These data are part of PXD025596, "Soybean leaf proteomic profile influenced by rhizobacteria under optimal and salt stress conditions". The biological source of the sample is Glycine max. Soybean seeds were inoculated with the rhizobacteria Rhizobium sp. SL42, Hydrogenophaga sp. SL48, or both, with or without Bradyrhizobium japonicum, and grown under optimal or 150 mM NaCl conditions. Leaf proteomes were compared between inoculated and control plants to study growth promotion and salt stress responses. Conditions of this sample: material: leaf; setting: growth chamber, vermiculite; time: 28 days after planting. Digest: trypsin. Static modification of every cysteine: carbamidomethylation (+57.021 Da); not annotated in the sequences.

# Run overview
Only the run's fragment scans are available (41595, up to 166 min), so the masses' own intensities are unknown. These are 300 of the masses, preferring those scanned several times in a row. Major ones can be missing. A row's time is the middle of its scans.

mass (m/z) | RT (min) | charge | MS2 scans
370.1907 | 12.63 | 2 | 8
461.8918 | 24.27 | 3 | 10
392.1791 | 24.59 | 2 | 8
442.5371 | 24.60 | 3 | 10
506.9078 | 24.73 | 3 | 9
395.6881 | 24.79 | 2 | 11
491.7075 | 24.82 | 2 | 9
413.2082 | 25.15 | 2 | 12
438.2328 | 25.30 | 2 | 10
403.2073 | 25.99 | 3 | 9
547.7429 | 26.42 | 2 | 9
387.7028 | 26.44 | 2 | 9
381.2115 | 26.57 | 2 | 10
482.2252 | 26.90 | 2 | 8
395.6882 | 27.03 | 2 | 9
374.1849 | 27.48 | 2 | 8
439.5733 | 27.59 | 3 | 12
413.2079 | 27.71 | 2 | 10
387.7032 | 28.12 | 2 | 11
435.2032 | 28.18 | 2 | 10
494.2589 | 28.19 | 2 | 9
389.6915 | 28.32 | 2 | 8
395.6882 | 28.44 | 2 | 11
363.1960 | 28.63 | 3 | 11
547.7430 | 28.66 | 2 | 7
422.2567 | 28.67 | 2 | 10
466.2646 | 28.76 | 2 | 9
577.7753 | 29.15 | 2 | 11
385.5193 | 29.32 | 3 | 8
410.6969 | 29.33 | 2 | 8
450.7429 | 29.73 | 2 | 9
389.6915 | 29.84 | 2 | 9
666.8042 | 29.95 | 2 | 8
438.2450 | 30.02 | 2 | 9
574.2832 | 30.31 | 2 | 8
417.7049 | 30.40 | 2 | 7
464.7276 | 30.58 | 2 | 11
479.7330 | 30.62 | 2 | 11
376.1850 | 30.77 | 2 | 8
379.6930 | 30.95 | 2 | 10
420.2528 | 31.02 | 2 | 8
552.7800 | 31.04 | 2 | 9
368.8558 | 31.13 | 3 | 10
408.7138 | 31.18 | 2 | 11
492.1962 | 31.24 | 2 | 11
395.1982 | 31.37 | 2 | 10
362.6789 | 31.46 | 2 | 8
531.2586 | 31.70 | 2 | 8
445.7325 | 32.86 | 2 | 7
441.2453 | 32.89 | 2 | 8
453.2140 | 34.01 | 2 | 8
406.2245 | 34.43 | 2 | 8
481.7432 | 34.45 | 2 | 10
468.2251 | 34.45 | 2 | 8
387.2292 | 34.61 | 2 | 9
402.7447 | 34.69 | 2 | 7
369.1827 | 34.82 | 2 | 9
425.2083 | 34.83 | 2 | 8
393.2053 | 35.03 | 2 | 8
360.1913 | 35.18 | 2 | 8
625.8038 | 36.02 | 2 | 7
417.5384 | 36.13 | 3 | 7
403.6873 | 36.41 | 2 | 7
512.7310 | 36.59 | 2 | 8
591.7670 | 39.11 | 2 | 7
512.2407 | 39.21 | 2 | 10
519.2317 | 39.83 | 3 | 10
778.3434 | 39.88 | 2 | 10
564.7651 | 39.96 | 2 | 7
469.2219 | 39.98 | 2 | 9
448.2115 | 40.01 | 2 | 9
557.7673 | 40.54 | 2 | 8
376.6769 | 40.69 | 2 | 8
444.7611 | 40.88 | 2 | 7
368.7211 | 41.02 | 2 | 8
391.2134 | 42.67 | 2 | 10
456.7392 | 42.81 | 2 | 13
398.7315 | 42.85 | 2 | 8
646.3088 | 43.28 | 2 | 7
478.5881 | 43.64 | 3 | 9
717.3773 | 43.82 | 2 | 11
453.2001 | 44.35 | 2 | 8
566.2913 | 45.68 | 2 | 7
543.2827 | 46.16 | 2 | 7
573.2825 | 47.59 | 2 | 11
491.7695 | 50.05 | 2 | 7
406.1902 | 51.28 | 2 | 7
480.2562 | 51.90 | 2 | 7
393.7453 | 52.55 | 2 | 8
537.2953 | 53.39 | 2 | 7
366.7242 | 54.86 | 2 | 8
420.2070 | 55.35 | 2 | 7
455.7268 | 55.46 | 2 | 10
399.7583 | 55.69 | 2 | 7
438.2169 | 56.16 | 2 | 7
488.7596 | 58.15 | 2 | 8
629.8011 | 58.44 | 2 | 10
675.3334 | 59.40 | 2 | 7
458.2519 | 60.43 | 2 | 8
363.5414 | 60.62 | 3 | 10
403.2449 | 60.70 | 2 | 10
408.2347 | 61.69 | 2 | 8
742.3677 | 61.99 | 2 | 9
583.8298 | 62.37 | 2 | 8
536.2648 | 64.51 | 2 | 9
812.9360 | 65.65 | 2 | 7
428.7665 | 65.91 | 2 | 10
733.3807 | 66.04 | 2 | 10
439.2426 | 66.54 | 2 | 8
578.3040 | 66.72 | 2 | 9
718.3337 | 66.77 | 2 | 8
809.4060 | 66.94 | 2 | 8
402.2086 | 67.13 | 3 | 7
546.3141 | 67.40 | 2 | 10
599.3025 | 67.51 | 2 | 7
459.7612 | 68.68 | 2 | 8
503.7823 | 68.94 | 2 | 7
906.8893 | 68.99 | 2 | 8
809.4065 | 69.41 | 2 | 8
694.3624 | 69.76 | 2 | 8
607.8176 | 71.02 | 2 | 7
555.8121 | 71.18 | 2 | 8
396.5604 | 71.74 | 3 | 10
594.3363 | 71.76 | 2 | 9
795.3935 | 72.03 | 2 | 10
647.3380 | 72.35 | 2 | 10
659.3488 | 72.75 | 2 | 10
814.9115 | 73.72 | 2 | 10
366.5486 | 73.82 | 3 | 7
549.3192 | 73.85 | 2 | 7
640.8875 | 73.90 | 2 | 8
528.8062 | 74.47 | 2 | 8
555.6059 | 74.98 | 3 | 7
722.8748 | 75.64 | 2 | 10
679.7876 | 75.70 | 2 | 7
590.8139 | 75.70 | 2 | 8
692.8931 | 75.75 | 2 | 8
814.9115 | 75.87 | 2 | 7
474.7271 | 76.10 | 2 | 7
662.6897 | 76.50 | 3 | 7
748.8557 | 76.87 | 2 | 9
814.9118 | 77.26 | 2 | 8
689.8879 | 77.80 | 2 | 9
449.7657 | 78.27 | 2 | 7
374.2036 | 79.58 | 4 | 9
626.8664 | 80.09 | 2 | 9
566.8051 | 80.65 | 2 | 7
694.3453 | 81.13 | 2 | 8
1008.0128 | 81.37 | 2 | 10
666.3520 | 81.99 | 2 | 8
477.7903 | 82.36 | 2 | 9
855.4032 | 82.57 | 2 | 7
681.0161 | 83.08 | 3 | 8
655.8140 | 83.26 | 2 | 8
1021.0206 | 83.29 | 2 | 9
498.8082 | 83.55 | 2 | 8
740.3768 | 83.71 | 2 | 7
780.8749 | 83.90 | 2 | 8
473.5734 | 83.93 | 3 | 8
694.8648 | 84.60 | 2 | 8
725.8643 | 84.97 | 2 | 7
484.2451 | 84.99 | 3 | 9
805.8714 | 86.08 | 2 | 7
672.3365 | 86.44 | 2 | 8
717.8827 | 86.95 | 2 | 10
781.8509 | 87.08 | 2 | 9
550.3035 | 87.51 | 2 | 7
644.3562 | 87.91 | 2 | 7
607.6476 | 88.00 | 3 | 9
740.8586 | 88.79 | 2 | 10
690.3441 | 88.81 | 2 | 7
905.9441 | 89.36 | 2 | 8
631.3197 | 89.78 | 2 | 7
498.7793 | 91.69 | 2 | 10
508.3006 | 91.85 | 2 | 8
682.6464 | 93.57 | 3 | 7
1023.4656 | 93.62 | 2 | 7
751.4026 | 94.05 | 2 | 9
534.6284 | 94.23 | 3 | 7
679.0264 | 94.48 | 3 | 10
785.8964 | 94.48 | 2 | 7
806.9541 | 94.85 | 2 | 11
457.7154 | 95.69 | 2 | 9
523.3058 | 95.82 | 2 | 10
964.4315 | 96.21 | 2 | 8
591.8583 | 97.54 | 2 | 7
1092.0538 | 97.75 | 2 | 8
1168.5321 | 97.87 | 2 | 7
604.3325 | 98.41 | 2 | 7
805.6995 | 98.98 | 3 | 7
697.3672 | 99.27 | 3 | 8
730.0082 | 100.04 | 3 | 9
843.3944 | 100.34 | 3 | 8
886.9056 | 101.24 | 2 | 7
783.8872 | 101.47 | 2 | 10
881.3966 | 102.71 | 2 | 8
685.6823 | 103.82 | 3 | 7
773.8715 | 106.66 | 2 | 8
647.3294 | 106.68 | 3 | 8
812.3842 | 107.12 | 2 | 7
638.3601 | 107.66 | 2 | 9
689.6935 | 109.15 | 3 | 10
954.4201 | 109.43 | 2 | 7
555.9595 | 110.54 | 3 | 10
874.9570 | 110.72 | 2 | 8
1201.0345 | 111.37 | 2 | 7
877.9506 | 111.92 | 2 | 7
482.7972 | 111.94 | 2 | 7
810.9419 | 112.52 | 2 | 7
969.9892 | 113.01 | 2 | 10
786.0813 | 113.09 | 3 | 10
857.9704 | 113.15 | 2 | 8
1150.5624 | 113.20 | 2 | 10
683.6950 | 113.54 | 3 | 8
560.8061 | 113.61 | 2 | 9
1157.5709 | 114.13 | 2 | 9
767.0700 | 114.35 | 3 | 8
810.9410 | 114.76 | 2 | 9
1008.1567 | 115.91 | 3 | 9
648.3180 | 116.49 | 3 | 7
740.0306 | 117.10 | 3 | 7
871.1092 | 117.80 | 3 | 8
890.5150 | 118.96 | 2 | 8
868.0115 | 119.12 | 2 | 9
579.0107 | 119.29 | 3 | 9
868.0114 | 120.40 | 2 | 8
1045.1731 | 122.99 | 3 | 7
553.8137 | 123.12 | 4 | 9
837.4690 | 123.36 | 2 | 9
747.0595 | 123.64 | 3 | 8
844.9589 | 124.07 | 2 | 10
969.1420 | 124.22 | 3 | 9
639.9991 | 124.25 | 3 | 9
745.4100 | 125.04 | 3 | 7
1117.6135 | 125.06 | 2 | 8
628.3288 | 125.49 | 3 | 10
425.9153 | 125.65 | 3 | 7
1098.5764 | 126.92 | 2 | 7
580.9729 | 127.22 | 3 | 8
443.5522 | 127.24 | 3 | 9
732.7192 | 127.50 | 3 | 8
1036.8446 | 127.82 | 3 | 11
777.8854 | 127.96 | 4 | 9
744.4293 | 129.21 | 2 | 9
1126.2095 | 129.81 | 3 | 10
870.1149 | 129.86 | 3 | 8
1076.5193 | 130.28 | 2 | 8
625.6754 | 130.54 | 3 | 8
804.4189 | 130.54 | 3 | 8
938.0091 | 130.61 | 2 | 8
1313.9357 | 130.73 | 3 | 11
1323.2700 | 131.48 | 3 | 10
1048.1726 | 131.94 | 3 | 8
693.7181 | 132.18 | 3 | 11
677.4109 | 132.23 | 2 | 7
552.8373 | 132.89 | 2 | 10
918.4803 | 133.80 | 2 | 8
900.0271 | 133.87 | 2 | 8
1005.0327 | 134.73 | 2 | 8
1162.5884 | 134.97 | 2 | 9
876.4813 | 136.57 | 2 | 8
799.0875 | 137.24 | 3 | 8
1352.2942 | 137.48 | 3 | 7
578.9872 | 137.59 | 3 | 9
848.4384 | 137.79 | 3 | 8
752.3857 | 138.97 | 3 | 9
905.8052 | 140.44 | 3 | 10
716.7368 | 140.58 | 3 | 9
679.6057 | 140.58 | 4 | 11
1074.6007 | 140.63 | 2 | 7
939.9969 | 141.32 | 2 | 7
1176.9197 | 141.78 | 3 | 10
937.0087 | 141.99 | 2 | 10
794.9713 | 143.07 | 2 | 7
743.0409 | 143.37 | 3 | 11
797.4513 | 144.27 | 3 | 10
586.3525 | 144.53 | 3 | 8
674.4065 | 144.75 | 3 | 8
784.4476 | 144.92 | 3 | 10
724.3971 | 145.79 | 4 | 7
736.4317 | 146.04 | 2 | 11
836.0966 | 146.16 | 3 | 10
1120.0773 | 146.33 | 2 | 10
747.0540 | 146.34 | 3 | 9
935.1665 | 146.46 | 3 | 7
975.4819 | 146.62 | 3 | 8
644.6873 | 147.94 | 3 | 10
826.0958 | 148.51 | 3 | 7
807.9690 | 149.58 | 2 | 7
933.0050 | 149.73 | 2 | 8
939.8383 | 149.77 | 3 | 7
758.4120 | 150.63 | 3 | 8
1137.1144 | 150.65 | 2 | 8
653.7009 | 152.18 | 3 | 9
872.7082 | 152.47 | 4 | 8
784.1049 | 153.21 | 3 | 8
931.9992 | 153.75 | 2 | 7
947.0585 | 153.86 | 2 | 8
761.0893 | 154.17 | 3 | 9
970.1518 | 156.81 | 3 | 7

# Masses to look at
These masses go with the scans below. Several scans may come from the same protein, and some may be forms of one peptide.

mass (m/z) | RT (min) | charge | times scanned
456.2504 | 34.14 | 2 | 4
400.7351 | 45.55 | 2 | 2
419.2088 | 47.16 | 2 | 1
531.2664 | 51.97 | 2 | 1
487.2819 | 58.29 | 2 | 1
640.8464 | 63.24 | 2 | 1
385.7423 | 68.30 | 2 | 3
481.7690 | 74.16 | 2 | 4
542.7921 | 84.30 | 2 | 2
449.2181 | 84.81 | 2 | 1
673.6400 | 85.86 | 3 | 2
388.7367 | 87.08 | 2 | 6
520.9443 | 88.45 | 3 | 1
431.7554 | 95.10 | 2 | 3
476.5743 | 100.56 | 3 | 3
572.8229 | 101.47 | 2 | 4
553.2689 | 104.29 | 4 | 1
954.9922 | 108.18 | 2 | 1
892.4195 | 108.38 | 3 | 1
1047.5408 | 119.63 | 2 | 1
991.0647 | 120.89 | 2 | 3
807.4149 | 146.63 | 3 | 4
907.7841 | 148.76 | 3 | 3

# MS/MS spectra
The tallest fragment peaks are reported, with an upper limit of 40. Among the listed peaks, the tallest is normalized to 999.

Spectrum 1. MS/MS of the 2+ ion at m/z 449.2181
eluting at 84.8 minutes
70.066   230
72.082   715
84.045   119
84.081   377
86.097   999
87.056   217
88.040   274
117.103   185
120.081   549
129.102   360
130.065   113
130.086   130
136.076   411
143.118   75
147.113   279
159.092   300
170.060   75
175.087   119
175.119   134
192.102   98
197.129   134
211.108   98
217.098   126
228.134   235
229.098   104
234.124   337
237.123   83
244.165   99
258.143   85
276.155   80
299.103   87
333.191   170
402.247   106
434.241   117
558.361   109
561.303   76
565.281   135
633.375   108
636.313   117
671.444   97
Top candidate: NFAMTWK
ID confidence: very high
Peak annotations: 147.113 -> y1; 333.191 -> y2; 434.241 -> y3; 565.281 -> y4; 636.313 -> y5; 129.102 -> y1-H2O; 130.086 -> y1-NH3; 87.056 -> a1; 234.124 -> a2; 84.081 -> imm(K-NH3); 120.081 -> imm(F); 159.092 -> imm(W)

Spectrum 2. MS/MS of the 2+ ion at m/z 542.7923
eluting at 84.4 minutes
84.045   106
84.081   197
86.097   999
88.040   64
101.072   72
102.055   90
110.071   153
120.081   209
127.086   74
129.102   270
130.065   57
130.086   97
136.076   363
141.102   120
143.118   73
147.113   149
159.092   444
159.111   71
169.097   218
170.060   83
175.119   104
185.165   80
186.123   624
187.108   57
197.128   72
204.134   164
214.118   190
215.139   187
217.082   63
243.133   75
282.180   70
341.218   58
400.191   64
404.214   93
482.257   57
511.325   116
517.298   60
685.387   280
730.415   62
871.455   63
Top candidate: NVWPAIAEGK
ID confidence: very high
Peak annotations: 147.113 -> y1; 204.134 -> y2; 404.214 -> y4; 517.298 -> y5; 685.387 -> y7; 214.118 -> b2; 129.102 -> y1-H2O; 130.086 -> y1-NH3; 187.108 -> y2-NH3; 186.123 -> a2; 141.102 -> PA-CO internal; 169.097 -> PA internal; 282.180 -> PAI internal; 482.257 -> PAIAE internal; 84.045 -> imm(E-H2O); 84.081 -> imm(K-NH3); 86.097 -> imm(L/I); 102.055 -> imm(E); 159.092 -> imm(W)

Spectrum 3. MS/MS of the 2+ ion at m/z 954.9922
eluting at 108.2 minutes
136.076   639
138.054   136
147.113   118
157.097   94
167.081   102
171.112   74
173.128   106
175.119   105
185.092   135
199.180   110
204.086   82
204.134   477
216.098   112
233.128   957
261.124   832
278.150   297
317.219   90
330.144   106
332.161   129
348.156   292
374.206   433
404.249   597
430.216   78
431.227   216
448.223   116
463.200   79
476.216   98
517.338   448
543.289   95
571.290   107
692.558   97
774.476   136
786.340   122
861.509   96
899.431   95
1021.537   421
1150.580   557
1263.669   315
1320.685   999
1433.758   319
Top candidate: GASPYLGLECSGTVLSLGK
ID confidence: very high
Peak annotations: 147.113 -> y1; 204.134 -> y2; 317.219 -> y3; 404.249 -> y4; 517.338 -> y5; 774.476 -> y8; 861.509 -> y9; 1021.537 -> y10; 1150.580 -> y11; 1263.669 -> y12; 1320.685 -> y13; 1433.758 -> y14; 216.098 -> b3; 476.216 -> b5; 571.290 -> b6-H2O; 448.223 -> a5; 157.097 -> SP-CO internal; 167.081 -> SP-H2O internal; 171.112 -> LG internal; 185.092 -> SP internal; 233.128 -> PY-CO internal; 261.124 -> PY internal; 330.144 -> SPY-H2O internal; 348.156 -> SPY internal; 374.206 -> PYL internal; 431.227 -> PYLG internal; 136.076 -> imm(Y)

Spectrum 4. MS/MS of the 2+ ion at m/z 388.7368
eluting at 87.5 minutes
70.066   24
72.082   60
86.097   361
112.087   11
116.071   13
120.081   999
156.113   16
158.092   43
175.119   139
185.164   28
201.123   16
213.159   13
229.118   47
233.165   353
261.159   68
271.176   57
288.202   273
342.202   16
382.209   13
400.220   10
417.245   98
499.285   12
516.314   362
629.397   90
Top candidate: none found

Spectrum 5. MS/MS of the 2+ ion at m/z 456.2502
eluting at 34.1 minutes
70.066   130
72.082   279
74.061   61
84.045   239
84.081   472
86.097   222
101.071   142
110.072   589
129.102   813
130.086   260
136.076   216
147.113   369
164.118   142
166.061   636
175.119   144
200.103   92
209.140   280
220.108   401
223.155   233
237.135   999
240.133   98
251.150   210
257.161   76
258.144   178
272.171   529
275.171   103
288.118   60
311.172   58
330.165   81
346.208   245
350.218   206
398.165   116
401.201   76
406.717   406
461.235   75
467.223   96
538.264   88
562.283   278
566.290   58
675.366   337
Top candidate: VHITDAQK
ID confidence: very high
Peak annotations: 147.113 -> y1; 275.171 -> y2; 346.208 -> y3; 461.235 -> y4; 562.283 -> y5; 675.366 -> y6; 406.717 -> y7++; 237.135 -> b2; 350.218 -> b3; 566.290 -> b5; 129.102 -> y1-H2O; 130.086 -> y1-NH3; 257.161 -> y2-H2O; 258.144 -> y2-NH3; 209.140 -> a2; 200.103 -> AQ internal; 223.155 -> HI-CO internal; 251.150 -> HI internal; 288.118 -> TDA internal; 330.165 -> ITD internal; 401.201 -> ITDA internal; 467.223 -> HITD internal; 72.082 -> imm(V); 74.061 -> imm(T); 84.045 -> imm(Q-NH3); 84.081 -> imm(K-NH3); 86.097 -> imm(L/I); 101.071 -> imm(Q); 110.072 -> imm(H)

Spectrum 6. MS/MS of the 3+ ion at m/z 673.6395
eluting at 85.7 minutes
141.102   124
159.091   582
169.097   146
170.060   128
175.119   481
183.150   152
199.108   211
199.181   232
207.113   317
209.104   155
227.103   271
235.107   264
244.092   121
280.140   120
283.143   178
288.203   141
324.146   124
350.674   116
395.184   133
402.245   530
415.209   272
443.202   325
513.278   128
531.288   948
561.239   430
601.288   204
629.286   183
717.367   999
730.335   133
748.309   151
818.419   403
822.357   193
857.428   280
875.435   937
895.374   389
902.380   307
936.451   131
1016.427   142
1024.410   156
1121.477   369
Top candidate: YAAHWTGDNQGTWENLR
ID confidence: very high
Peak annotations: 175.119 -> y1; 288.203 -> y2; 402.245 -> y3; 531.288 -> y4; 717.367 -> y5; 818.419 -> y6; 875.435 -> y7; 235.107 -> b2; 443.202 -> b4; 629.286 -> b5; 730.335 -> b6; 902.380 -> b8; 1016.427 -> b9; 513.278 -> y4-H2O; 350.674 -> y5-NH3++; 857.428 -> y7-H2O; 207.113 -> a2; 415.209 -> a4; 601.288 -> a5; 209.104 -> AH internal; 244.092 -> EN internal; 280.140 -> AAH internal; 324.146 -> HW internal; 395.184 -> AHW internal; 159.091 -> imm(W)

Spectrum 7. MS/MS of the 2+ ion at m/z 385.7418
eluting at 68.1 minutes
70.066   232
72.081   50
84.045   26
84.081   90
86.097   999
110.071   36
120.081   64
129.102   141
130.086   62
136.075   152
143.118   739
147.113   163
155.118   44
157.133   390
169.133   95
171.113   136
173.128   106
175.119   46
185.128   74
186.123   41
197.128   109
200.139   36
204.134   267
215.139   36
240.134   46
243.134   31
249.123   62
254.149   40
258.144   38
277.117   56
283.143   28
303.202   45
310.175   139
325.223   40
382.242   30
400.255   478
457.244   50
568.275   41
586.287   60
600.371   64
Top candidate: GLSIPVGK
ID confidence: very high
Peak annotations: 147.113 -> y1; 204.134 -> y2; 303.202 -> y3; 400.255 -> y4; 600.371 -> y6; 171.113 -> b2; 258.144 -> b3; 129.102 -> y1-H2O; 130.086 -> y1-NH3; 186.123 -> y2-H2O; 382.242 -> y4-H2O; 240.134 -> b3-H2O; 143.118 -> a2; 169.133 -> PV-CO internal; 197.128 -> PV internal; 254.149 -> PVG internal; 70.066 -> imm(P); 72.081 -> imm(V); 84.081 -> imm(K-NH3); 86.097 -> imm(L/I)

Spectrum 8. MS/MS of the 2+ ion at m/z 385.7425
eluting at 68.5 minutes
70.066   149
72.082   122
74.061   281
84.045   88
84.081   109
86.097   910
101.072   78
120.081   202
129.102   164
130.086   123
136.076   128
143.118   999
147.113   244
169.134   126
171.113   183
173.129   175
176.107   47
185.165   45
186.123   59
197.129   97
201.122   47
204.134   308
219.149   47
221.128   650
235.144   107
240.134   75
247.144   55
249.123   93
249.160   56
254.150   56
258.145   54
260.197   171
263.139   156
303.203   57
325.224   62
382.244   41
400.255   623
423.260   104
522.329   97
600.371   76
Same precursor as scan 7 and at about the same time. Recurring here: that scan's b2, b3, y1, y2, y3, y4 and y6.
Top candidate: GLSIPVGK
ID confidence: very high
Peak annotations: 147.113 -> y1; 204.134 -> y2; 303.203 -> y3; 400.255 -> y4; 600.371 -> y6; 171.113 -> b2; 258.145 -> b3; 129.102 -> y1-H2O; 130.086 -> y1-NH3; 186.123 -> y2-H2O; 382.244 -> y4-H2O; 240.134 -> b3-H2O; 143.118 -> a2; 169.134 -> PV-CO internal; 173.129 -> LS-CO internal; 197.129 -> PV internal; 201.122 -> LS internal; 254.150 -> PVG internal; 70.066 -> imm(P); 72.082 -> imm(V); 84.081 -> imm(K-NH3); 86.097 -> imm(L/I)

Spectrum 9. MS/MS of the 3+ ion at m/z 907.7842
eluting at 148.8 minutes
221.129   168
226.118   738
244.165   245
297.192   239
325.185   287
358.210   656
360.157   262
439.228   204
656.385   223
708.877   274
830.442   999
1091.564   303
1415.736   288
Top candidate: YDGEPFLAQVWPGAVNFPDFLNPK
ID confidence: low
Peak annotations: 244.165 -> y2; 358.210 -> y3; 830.442 -> y7; 1091.564 -> y9; 1415.736 -> y13; 226.118 -> PGA internal; 360.157 -> FPD internal; 439.228 -> PGAVN internal

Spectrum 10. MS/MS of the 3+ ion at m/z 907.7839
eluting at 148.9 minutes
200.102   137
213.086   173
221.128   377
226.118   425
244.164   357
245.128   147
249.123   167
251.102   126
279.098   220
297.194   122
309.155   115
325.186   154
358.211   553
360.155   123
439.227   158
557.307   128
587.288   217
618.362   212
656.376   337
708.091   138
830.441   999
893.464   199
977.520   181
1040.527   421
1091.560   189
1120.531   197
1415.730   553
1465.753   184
Top candidate: YDGEPFLAQVWPGAVNFPDFLNPK
ID confidence: high
Peak annotations: 244.164 -> y2; 358.211 -> y3; 618.362 -> y5; 830.441 -> y7; 977.520 -> y8; 1091.560 -> y9; 1415.730 -> y13; 279.098 -> b2; 1120.531 -> b10; 251.102 -> a2; 200.102 -> AQ internal; 213.086 -> PD internal; 226.118 -> PGA internal; 245.128 -> PF internal; 325.186 -> LNP internal; 360.155 -> FPD internal; 439.227 -> PGAVN internal; 557.307 -> PFLAQ internal; 656.376 -> PFLAQV internal

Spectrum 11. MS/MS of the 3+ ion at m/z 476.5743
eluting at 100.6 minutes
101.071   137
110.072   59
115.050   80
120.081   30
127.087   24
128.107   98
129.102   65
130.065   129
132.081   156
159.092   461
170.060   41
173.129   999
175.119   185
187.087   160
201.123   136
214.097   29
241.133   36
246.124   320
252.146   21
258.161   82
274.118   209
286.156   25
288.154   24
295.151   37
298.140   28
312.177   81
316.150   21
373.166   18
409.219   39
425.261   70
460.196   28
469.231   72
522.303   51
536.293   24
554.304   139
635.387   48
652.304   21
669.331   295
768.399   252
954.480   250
Top candidate: TVSWWVDEIHR
ID confidence: very high
Peak annotations: 175.119 -> y1; 312.177 -> y2; 425.261 -> y3; 554.304 -> y4; 669.331 -> y5; 768.399 -> y6; 954.480 -> y7; 201.123 -> b2; 288.154 -> b3; 295.151 -> y2-NH3; 536.293 -> y4-H2O; 652.304 -> y5-NH3; 469.231 -> y7-NH3++; 173.129 -> a2; 246.124 -> SW-CO internal; 258.161 -> WV-CO internal; 274.118 -> SW internal; 286.156 -> WV internal; 373.166 -> WW internal; 460.196 -> SWW internal; 110.072 -> imm(H); 159.092 -> imm(W)

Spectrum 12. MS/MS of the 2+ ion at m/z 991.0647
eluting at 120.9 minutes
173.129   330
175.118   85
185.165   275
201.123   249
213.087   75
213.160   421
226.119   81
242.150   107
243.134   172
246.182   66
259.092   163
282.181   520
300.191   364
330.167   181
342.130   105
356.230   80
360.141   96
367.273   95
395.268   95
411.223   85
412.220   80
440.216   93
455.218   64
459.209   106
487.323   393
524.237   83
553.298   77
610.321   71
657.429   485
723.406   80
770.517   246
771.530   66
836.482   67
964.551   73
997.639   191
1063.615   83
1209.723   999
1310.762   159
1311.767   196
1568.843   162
Top candidate: LVSIEETPDGGLIGILQVK
ID confidence: very high
Peak annotations: 246.182 -> y2; 487.323 -> y4; 657.429 -> y6; 770.517 -> y7; 997.639 -> y10; 1209.723 -> y12; 1310.762 -> y13; 1568.843 -> y15; 213.160 -> b2; 300.191 -> b3; 356.230 -> y3-H2O; 282.181 -> b3-H2O; 395.268 -> b4-H2O; 185.165 -> a2; 173.129 -> SI-CO internal; 201.123 -> SI internal; 213.087 -> PD internal; 242.150 -> LQ internal; 243.134 -> IE internal; 259.092 -> EE internal; 330.167 -> SIE internal; 342.130 -> EET-H2O internal; 360.141 -> EET internal; 440.216 -> PDGGL internal; 459.209 -> SIEE internal; 553.298 -> PDGGLI internal; 1311.767 -> y13 iso1

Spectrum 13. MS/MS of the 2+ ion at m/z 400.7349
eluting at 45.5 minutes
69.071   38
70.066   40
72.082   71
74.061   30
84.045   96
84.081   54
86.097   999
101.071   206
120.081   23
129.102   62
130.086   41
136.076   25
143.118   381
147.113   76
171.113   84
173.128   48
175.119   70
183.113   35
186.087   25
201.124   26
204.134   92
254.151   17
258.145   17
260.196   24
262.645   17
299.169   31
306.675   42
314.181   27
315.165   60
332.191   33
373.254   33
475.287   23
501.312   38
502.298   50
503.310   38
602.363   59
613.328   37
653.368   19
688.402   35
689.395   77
Top candidate: GLQGLQGK
ID confidence: very high
Peak annotations: 147.113 -> y1; 204.134 -> y2; 332.191 -> y3; 502.298 -> y5; 171.113 -> b2; 299.169 -> b3; 129.102 -> y1-H2O; 130.086 -> y1-NH3; 314.181 -> y3-H2O; 315.165 -> y3-NH3; 613.328 -> y6-NH3; 143.118 -> a2; 186.087 -> QG internal; 84.045 -> imm(Q-NH3); 84.081 -> imm(K-NH3); 86.097 -> imm(L/I); 101.071 -> imm(Q)

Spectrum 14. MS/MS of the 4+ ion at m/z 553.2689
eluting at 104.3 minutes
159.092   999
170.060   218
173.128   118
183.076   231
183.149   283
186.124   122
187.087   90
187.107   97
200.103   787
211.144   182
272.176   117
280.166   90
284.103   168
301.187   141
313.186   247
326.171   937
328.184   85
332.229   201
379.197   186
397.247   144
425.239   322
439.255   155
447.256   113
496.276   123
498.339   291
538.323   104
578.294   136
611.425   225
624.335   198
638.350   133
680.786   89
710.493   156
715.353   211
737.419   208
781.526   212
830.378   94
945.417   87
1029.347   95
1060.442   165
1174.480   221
Top candidate: AQIPLDVIWNDDDHMDGKK
ID confidence: very high
Peak annotations: 332.229 -> y3; 447.256 -> y4; 578.294 -> y5; 715.353 -> y6; 830.378 -> y7; 945.417 -> y8; 1060.442 -> y9; 1174.480 -> y10; 680.786 -> y11++; 200.103 -> b2; 313.186 -> b3; 638.350 -> b6; 737.419 -> b7; 183.076 -> b2-NH3; 183.149 -> IP-CO internal; 186.124 -> GK internal; 211.144 -> IP internal; 326.171 -> PLD internal; 328.184 -> LDV internal; 425.239 -> PLDV internal; 439.255 -> IPLD internal; 538.323 -> PLDVI internal; 159.092 -> imm(W)

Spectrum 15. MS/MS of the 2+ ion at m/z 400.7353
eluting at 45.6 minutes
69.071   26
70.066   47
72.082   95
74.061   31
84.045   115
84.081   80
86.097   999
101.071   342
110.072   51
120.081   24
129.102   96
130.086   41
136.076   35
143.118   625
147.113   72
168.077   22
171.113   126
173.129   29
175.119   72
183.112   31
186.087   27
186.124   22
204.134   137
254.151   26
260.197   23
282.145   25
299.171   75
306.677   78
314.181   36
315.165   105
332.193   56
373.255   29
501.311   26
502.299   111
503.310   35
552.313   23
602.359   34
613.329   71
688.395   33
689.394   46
The same precursor as scan 13 and at about the same time. Shared peaks include that scan's b2, b3, y1, y2, y3 and y5.
Top candidate: GLQGLQGK
ID confidence: very high
Peak annotations: 147.113 -> y1; 204.134 -> y2; 332.193 -> y3; 502.299 -> y5; 171.113 -> b2; 299.171 -> b3; 129.102 -> y1-H2O; 130.086 -> y1-NH3; 186.124 -> y2-H2O; 314.181 -> y3-H2O; 315.165 -> y3-NH3; 613.329 -> y6-NH3; 282.145 -> b3-NH3; 143.118 -> a2; 186.087 -> QG internal; 84.045 -> imm(Q-NH3); 84.081 -> imm(K-NH3); 86.097 -> imm(L/I); 101.071 -> imm(Q)

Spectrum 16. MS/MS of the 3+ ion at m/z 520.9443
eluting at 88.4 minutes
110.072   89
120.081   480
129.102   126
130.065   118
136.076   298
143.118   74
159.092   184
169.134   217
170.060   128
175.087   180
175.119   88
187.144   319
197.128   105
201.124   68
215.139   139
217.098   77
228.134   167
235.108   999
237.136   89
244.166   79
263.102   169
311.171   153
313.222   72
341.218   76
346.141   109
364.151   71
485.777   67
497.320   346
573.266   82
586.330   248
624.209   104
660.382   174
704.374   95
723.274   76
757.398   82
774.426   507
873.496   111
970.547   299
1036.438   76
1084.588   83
Top candidate: DFTLNPVNYPRPK
ID confidence: very high
Peak annotations: 244.166 -> y2; 497.320 -> y4; 660.382 -> y5; 774.426 -> y6; 873.496 -> y7; 970.547 -> y8; 485.777 -> y8++; 1084.588 -> y9; 263.102 -> b2; 364.151 -> b3; 129.102 -> y1-H2O; 757.398 -> y6-NH3; 346.141 -> b3-H2O; 573.266 -> b5-H2O; 235.108 -> a2; 169.134 -> PV-CO internal; 187.144 -> TL-CO internal; 197.128 -> PV internal; 215.139 -> TL internal; 228.134 -> LN internal; 311.171 -> NPV internal; 120.081 -> imm(F); 136.076 -> imm(Y)

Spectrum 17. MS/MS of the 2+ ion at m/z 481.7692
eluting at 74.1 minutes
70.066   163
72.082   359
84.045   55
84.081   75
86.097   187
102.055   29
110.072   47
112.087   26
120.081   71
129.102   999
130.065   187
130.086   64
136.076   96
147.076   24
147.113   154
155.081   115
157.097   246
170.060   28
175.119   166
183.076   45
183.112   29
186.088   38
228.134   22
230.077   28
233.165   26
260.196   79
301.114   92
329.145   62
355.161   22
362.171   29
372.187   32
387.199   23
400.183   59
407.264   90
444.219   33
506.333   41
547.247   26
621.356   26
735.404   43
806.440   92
Top candidate: GVANDVFIK
ID confidence: very high
Peak annotations: 147.113 -> y1; 260.196 -> y2; 407.264 -> y3; 506.333 -> y4; 621.356 -> y5; 735.404 -> y6; 806.440 -> y7; 157.097 -> b2; 228.134 -> b3; 130.086 -> y1-NH3; 129.102 -> a2; 186.088 -> AN internal; 230.077 -> ND internal; 301.114 -> AND internal; 329.145 -> NDV internal; 362.171 -> DVF internal; 400.183 -> VAND internal; 72.082 -> imm(V); 84.081 -> imm(K-NH3); 86.097 -> imm(L/I); 120.081 -> imm(F)

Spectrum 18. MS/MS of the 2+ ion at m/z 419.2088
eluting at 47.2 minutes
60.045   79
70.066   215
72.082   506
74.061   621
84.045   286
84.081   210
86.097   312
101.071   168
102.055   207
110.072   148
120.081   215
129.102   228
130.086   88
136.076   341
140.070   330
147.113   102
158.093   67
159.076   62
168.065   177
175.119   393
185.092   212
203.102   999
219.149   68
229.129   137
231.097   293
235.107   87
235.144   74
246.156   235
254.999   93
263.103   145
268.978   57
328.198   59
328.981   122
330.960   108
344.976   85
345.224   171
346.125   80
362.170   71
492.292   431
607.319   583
Top candidate: TEDFVAR
ID confidence: very high
Peak annotations: 175.119 -> y1; 246.156 -> y2; 345.224 -> y3; 492.292 -> y4; 607.319 -> y5; 231.097 -> b2; 346.125 -> b3; 158.093 -> y1-NH3; 229.129 -> y2-NH3; 328.198 -> y3-NH3; 74.061 -> a1; 203.102 -> a2; 235.107 -> DF-CO internal; 263.103 -> DF internal; 362.170 -> DFV internal; 72.082 -> imm(V); 84.045 -> imm(E-H2O); 102.055 -> imm(E); 120.081 -> imm(F)

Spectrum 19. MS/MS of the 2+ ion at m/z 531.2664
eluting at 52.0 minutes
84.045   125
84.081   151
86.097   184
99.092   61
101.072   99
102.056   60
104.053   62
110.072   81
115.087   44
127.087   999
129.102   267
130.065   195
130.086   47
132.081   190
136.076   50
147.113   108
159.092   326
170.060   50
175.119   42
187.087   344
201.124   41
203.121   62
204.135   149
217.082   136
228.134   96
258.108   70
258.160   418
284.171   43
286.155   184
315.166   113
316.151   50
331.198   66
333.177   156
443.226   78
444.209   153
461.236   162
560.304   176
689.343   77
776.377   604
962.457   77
Top candidate: VWSEVQEGK
ID confidence: very high
Peak annotations: 147.113 -> y1; 204.135 -> y2; 333.177 -> y3; 461.236 -> y4; 560.304 -> y5; 689.343 -> y6; 776.377 -> y7; 962.457 -> y8; 286.155 -> b2; 129.102 -> y1-H2O; 130.086 -> y1-NH3; 315.166 -> y3-H2O; 316.151 -> y3-NH3; 443.226 -> y4-H2O; 444.209 -> y4-NH3; 258.160 -> a2; 217.082 -> SE internal; 228.134 -> VQ internal; 258.108 -> QE internal; 84.045 -> imm(E-H2O); 84.081 -> imm(K-NH3); 101.072 -> imm(Q); 102.056 -> imm(E); 159.092 -> imm(W)

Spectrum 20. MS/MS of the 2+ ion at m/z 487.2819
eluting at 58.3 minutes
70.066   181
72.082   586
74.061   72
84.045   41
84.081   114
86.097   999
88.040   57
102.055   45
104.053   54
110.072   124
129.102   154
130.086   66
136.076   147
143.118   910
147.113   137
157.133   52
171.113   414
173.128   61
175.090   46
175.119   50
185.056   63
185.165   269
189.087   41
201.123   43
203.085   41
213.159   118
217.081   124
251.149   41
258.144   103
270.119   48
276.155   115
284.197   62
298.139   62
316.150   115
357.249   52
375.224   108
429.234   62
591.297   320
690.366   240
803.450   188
Top candidate: AVIVSEVEK
ID confidence: very high
Peak annotations: 147.113 -> y1; 276.155 -> y2; 375.224 -> y3; 591.297 -> y5; 690.366 -> y6; 803.450 -> y7; 171.113 -> b2; 284.197 -> b3; 129.102 -> y1-H2O; 130.086 -> y1-NH3; 258.144 -> y2-H2O; 143.118 -> a2; 185.165 -> VI-CO internal; 189.087 -> SE-CO internal; 213.159 -> VI internal; 217.081 -> SE internal; 298.139 -> VSE-H2O internal; 316.150 -> VSE internal; 429.234 -> IVSE internal; 72.082 -> imm(V); 84.045 -> imm(E-H2O); 84.081 -> imm(K-NH3); 86.097 -> imm(L/I); 102.055 -> imm(E)

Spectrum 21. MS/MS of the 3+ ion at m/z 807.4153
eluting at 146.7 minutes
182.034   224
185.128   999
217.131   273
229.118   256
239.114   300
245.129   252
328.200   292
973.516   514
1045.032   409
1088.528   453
Top candidate: ALFPPGSWYSLLDWTHTITSK
ID confidence: low
Peak annotations: 973.516 -> y8; 1088.528 -> y9; 1045.032 -> y18++; 185.128 -> b2; 229.118 -> LD internal; 239.114 -> TH internal; 245.129 -> FP internal

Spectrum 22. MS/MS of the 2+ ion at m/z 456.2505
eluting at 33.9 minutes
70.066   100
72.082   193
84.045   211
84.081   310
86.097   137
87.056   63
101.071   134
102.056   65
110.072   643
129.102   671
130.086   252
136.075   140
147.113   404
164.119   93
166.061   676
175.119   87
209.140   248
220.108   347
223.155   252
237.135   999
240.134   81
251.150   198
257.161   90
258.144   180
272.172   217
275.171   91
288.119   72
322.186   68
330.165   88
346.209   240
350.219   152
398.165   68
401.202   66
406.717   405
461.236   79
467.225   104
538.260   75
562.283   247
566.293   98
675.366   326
Same precursor as scan 5 and at about the same time. Recurring here: that scan's b5, y1, y2, y3, y4, y5, y6 and y7++.
Top candidate: VHITDAQK
ID confidence: very high
Peak annotations: 147.113 -> y1; 275.171 -> y2; 346.209 -> y3; 461.236 -> y4; 562.283 -> y5; 675.366 -> y6; 406.717 -> y7++; 237.135 -> b2; 350.219 -> b3; 566.293 -> b5; 129.102 -> y1-H2O; 130.086 -> y1-NH3; 257.161 -> y2-H2O; 258.144 -> y2-NH3; 209.140 -> a2; 223.155 -> HI-CO internal; 251.150 -> HI internal; 288.119 -> TDA internal; 330.165 -> ITD internal; 401.202 -> ITDA internal; 467.225 -> HITD internal; 72.082 -> imm(V); 84.045 -> imm(Q-NH3); 84.081 -> imm(K-NH3); 86.097 -> imm(L/I); 101.071 -> imm(Q); 110.072 -> imm(H)

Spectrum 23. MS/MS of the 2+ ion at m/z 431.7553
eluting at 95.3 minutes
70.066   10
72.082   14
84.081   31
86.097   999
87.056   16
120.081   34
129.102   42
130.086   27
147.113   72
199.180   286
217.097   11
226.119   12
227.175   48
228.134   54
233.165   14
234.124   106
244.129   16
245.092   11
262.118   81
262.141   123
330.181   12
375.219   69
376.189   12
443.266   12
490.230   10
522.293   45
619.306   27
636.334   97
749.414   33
Top candidate: LLNFLDK
ID confidence: very high
Peak annotations: 147.113 -> y1; 262.141 -> y2; 375.219 -> y3; 522.293 -> y4; 636.334 -> y5; 749.414 -> y6; 227.175 -> b2; 129.102 -> y1-H2O; 130.086 -> y1-NH3; 244.129 -> y2-H2O; 619.306 -> y5-NH3; 199.180 -> a2; 228.134 -> LN internal; 234.124 -> NF-CO internal; 262.118 -> NF internal; 376.189 -> FLD internal; 490.230 -> NFLD internal; 84.081 -> imm(K-NH3); 86.097 -> imm(L/I); 87.056 -> imm(N); 120.081 -> imm(F)

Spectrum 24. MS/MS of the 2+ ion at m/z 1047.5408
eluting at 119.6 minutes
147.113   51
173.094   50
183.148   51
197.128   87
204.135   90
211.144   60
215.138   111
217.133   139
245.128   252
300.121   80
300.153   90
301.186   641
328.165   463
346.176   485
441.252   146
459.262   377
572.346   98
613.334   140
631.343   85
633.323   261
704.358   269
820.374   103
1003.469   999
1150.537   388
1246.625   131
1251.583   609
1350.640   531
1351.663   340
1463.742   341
Top candidate: ATPFTLIVTFPSDATQGEAK
ID confidence: high
Peak annotations: 147.113 -> y1; 633.323 -> y6; 704.358 -> y7; 1003.469 -> y10; 1150.537 -> y11; 1251.583 -> y12; 1350.640 -> y13; 1463.742 -> y14; 173.094 -> b2; 631.343 -> b6; 613.334 -> b6-H2O; 197.128 -> TL-H2O internal; 215.138 -> TL internal; 217.133 -> PF-CO internal; 245.128 -> PF internal; 300.121 -> PSD internal; 328.165 -> TPF-H2O internal; 346.176 -> TPF internal; 459.262 -> PFTL internal; 572.346 -> PFTLI internal

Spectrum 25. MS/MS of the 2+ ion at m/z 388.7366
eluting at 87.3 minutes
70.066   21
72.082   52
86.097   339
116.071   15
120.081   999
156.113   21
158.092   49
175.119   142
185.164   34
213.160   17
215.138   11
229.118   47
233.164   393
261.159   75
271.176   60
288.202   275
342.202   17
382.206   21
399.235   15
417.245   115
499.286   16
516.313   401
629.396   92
Top candidate: unknown

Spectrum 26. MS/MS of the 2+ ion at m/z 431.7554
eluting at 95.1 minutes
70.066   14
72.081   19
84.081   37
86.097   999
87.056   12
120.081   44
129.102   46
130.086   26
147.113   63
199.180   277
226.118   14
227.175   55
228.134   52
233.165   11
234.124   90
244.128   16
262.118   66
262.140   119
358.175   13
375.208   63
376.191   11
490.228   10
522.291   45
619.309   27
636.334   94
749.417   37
The same precursor as scan 23 and at about the same time. The peaks in common include that scan's b2, y1, y2, y4, y5 and y6.
Top candidate: LLNFLDK
ID confidence: very high
Peak annotations: 147.113 -> y1; 262.140 -> y2; 522.291 -> y4; 636.334 -> y5; 749.417 -> y6; 375.208 -> y6++; 227.175 -> b2; 129.102 -> y1-H2O; 130.086 -> y1-NH3; 244.128 -> y2-H2O; 619.309 -> y5-NH3; 199.180 -> a2; 228.134 -> LN internal; 234.124 -> NF-CO internal; 262.118 -> NF internal; 490.228 -> NFLD internal; 84.081 -> imm(K-NH3); 86.097 -> imm(L/I); 87.056 -> imm(N); 120.081 -> imm(F)

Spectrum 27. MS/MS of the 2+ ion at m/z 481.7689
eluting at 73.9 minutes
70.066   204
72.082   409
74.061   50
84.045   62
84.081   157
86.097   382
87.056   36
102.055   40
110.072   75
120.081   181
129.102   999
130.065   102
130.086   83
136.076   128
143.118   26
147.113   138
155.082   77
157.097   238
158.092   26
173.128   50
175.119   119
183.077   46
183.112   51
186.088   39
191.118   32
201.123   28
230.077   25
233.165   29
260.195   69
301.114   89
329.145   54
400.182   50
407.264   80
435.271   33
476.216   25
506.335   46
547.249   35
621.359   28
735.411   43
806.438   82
Same precursor as scan 17 and at about the same time. The peaks in common include scan 17's b2, y1, y2, y3, y4, y5, y6 and y7.
Top candidate: GVANDVFIK
ID confidence: very high
Peak annotations: 147.113 -> y1; 260.195 -> y2; 407.264 -> y3; 506.335 -> y4; 621.359 -> y5; 735.411 -> y6; 806.438 -> y7; 157.097 -> b2; 130.086 -> y1-NH3; 129.102 -> a2; 158.092 -> AN-CO internal; 186.088 -> AN internal; 230.077 -> ND internal; 301.114 -> AND internal; 329.145 -> NDV internal; 400.182 -> VAND internal; 476.216 -> NDVF internal; 72.082 -> imm(V); 84.081 -> imm(K-NH3); 86.097 -> imm(L/I); 87.056 -> imm(N); 120.081 -> imm(F)

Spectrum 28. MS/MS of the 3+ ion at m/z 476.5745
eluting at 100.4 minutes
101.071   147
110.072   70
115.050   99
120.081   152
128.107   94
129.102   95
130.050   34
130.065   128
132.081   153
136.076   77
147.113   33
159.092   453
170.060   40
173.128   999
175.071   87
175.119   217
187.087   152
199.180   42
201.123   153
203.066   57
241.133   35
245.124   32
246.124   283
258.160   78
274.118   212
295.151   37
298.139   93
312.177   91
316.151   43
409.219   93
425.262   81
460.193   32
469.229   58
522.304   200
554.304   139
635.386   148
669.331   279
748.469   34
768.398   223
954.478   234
Same precursor as scan 11 and at about the same time. Shared peaks include that scan's b2, y1, y2, y3, y4, y5, y6 and y7.
Top candidate: TVSWWVDEIHR
ID confidence: very high
Peak annotations: 175.119 -> y1; 312.177 -> y2; 425.262 -> y3; 554.304 -> y4; 669.331 -> y5; 768.398 -> y6; 954.478 -> y7; 201.123 -> b2; 295.151 -> y2-NH3; 469.229 -> y7-NH3++; 173.128 -> a2; 246.124 -> SW-CO internal; 274.118 -> SW internal; 110.072 -> imm(H); 159.092 -> imm(W)

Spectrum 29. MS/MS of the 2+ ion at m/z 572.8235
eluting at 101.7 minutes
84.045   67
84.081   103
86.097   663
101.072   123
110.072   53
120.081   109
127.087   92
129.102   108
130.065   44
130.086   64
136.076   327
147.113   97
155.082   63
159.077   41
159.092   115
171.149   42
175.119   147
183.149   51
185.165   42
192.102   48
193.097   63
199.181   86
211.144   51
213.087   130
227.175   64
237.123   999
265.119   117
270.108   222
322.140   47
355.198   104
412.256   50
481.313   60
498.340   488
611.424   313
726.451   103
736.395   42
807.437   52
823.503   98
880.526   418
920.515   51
Top candidate: TYGPDIPLLR
ID confidence: very high
Peak annotations: 175.119 -> y1; 498.340 -> y4; 611.424 -> y5; 726.451 -> y6; 823.503 -> y7; 412.256 -> y7++; 880.526 -> y8; 265.119 -> b2; 322.140 -> b3; 481.313 -> y4-NH3; 237.123 -> a2; 127.087 -> GP-CO internal; 155.082 -> GP internal; 183.149 -> IP-CO internal; 199.181 -> LL-CO internal; 211.144 -> IP internal; 213.087 -> PD internal; 227.175 -> LL internal; 270.108 -> GPD internal; 86.097 -> imm(L/I); 136.076 -> imm(Y)

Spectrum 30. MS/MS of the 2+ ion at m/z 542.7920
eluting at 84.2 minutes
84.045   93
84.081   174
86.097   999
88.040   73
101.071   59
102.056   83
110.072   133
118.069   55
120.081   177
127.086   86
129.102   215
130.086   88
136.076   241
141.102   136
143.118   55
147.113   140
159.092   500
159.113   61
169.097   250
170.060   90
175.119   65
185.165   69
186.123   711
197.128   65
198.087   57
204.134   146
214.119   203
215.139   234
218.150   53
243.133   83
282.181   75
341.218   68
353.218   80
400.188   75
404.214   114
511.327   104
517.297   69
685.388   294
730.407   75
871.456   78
Same precursor as scan 2 and at about the same time. The peaks in common include scan 2's b2, y1, y2, y4, y5 and y7.
Top candidate: NVWPAIAEGK
ID confidence: very high
Peak annotations: 147.113 -> y1; 204.134 -> y2; 404.214 -> y4; 517.297 -> y5; 685.388 -> y7; 214.119 -> b2; 129.102 -> y1-H2O; 130.086 -> y1-NH3; 186.123 -> a2; 141.102 -> PA-CO internal; 169.097 -> PA internal; 282.181 -> PAI internal; 353.218 -> PAIA internal; 84.045 -> imm(E-H2O); 84.081 -> imm(K-NH3); 86.097 -> imm(L/I); 102.056 -> imm(E); 159.092 -> imm(W)

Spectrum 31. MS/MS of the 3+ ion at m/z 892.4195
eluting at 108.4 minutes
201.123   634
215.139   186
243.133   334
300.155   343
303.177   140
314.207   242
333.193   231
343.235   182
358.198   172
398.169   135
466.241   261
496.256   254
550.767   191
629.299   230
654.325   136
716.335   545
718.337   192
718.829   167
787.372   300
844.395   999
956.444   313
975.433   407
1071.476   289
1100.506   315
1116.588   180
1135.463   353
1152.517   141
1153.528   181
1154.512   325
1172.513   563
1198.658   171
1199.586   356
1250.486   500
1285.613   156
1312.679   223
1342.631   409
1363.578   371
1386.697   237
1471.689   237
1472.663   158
Top candidate: VKEETGGQGVDVILDCMGASYYQR
ID confidence: very high
Peak annotations: 303.177 -> y2; 466.241 -> y3; 629.299 -> y4; 716.335 -> y5; 787.372 -> y6; 844.395 -> y7; 975.433 -> y8; 1135.463 -> y9; 1250.486 -> y10; 1363.578 -> y11; 550.767 -> b11++; 1199.586 -> b12; 1312.679 -> b13

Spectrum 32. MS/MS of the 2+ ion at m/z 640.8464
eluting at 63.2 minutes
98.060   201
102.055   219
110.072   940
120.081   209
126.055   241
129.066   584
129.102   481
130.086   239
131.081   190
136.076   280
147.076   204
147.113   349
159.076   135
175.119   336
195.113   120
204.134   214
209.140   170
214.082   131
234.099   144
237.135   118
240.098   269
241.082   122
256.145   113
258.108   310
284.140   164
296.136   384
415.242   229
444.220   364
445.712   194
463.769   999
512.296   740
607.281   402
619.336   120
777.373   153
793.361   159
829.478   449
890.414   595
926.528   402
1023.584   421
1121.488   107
Top candidate: EQPPPLSQSIGK
ID confidence: very high
Peak annotations: 147.113 -> y1; 204.134 -> y2; 619.336 -> y6; 829.478 -> y8; 415.242 -> y8++; 926.528 -> y9; 463.769 -> y9++; 1023.584 -> y10; 512.296 -> y10++; 258.108 -> b2; 129.102 -> y1-H2O; 130.086 -> y1-NH3; 240.098 -> b2-H2O; 241.082 -> b2-NH3; 102.055 -> a1; 195.113 -> PP internal

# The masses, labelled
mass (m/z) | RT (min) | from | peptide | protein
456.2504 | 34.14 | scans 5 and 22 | VHITDAQK | alpha-D-xyloside xylohydrolase (I1J6K4)
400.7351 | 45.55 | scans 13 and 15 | GLQGLQGK | alpha-D-xyloside xylohydrolase (I1J6K4)
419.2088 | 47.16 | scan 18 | TEDFVAR | Enoyl reductase (ER) domain-containing protein (C6TID4)
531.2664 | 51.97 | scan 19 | VWSEVQEGK | alpha-D-xyloside xylohydrolase (I1J6K4)
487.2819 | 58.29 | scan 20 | AVIVSEVEK | Enoyl reductase (ER) domain-containing protein (C6TID4)
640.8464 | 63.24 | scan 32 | EQPPPLSQSIGK | alpha-D-xyloside xylohydrolase (I1J6K4)
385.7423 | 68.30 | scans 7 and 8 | GLSIPVGK | alpha-D-xyloside xylohydrolase (I1J6K4)
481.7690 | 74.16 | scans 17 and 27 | GVANDVFIK | alpha-D-xyloside xylohydrolase (I1J6K4)
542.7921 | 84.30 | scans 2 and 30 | NVWPAIAEGK | Enoyl reductase (ER) domain-containing protein (C6TID4)
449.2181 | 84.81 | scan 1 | NFAMTWK | alpha-D-xyloside xylohydrolase (I1J6K4)
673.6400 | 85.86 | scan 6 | YAAHWTGDNQGTWENLR | alpha-D-xyloside xylohydrolase (I1J6K4)
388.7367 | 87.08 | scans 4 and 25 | unknown | -
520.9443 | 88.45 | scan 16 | DFTLNPVNYPRPK | alpha-D-xyloside xylohydrolase (I1J6K4)
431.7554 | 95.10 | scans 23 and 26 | LLNFLDK | alpha-D-xyloside xylohydrolase (I1J6K4)
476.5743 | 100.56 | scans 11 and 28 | TVSWWVDEIHR | alpha-D-xyloside xylohydrolase (I1J6K4)
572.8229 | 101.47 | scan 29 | TYGPDIPLLR | alpha-D-xyloside xylohydrolase (I1J6K4)
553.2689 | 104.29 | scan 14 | AQIPLDVIWNDDDHMDGKK | alpha-D-xyloside xylohydrolase (I1J6K4)
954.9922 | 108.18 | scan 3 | GASPYLGLECSGTVLSLGK | Enoyl reductase (ER) domain-containing protein (C6TID4)
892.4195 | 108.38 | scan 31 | VKEETGGQGVDVILDCMGASYYQR | Enoyl reductase (ER) domain-containing protein (C6TID4)
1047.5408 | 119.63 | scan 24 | ATPFTLIVTFPSDATQGEAK | alpha-D-xyloside xylohydrolase (I1J6K4)
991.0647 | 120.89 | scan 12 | LVSIEETPDGGLIGILQVK | alpha-D-xyloside xylohydrolase (I1J6K4)
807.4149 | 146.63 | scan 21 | ALFPPGSWYSLLDWTHTITSK (uncertain) | alpha-D-xyloside xylohydrolase (I1J6K4), if the peptide is right
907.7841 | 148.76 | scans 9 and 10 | YDGEPFLAQVWPGAVNFPDFLNPK | alpha-D-xyloside xylohydrolase (I1J6K4)

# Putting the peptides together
- Scans 1, 5, 6, 7, 8, 10, 11, 12, 13, 14, 15, 16, 17, 19, 22, 23, 24, 26, 27, 28, 29 and 32: 16 peptides of alpha-D-xyloside xylohydrolase (LOC100808526, I1J6K4). These scans cover residues 45-63, 68-77, 90-97, 110-121, 333-371, 399-442, 547-554, 570-586, 783-802, 838-846 and 912-926 of its 928 residues. Scans 9 and 21 may belong here too.
- Scans 2, 3, 18, 20, 30 and 31: 5 peptides of Enoyl reductase (ER) domain-containing protein (LOC100813682, C6TID4). These scans cover residues 56-74, 193-223 and 273-291 of its 325 residues.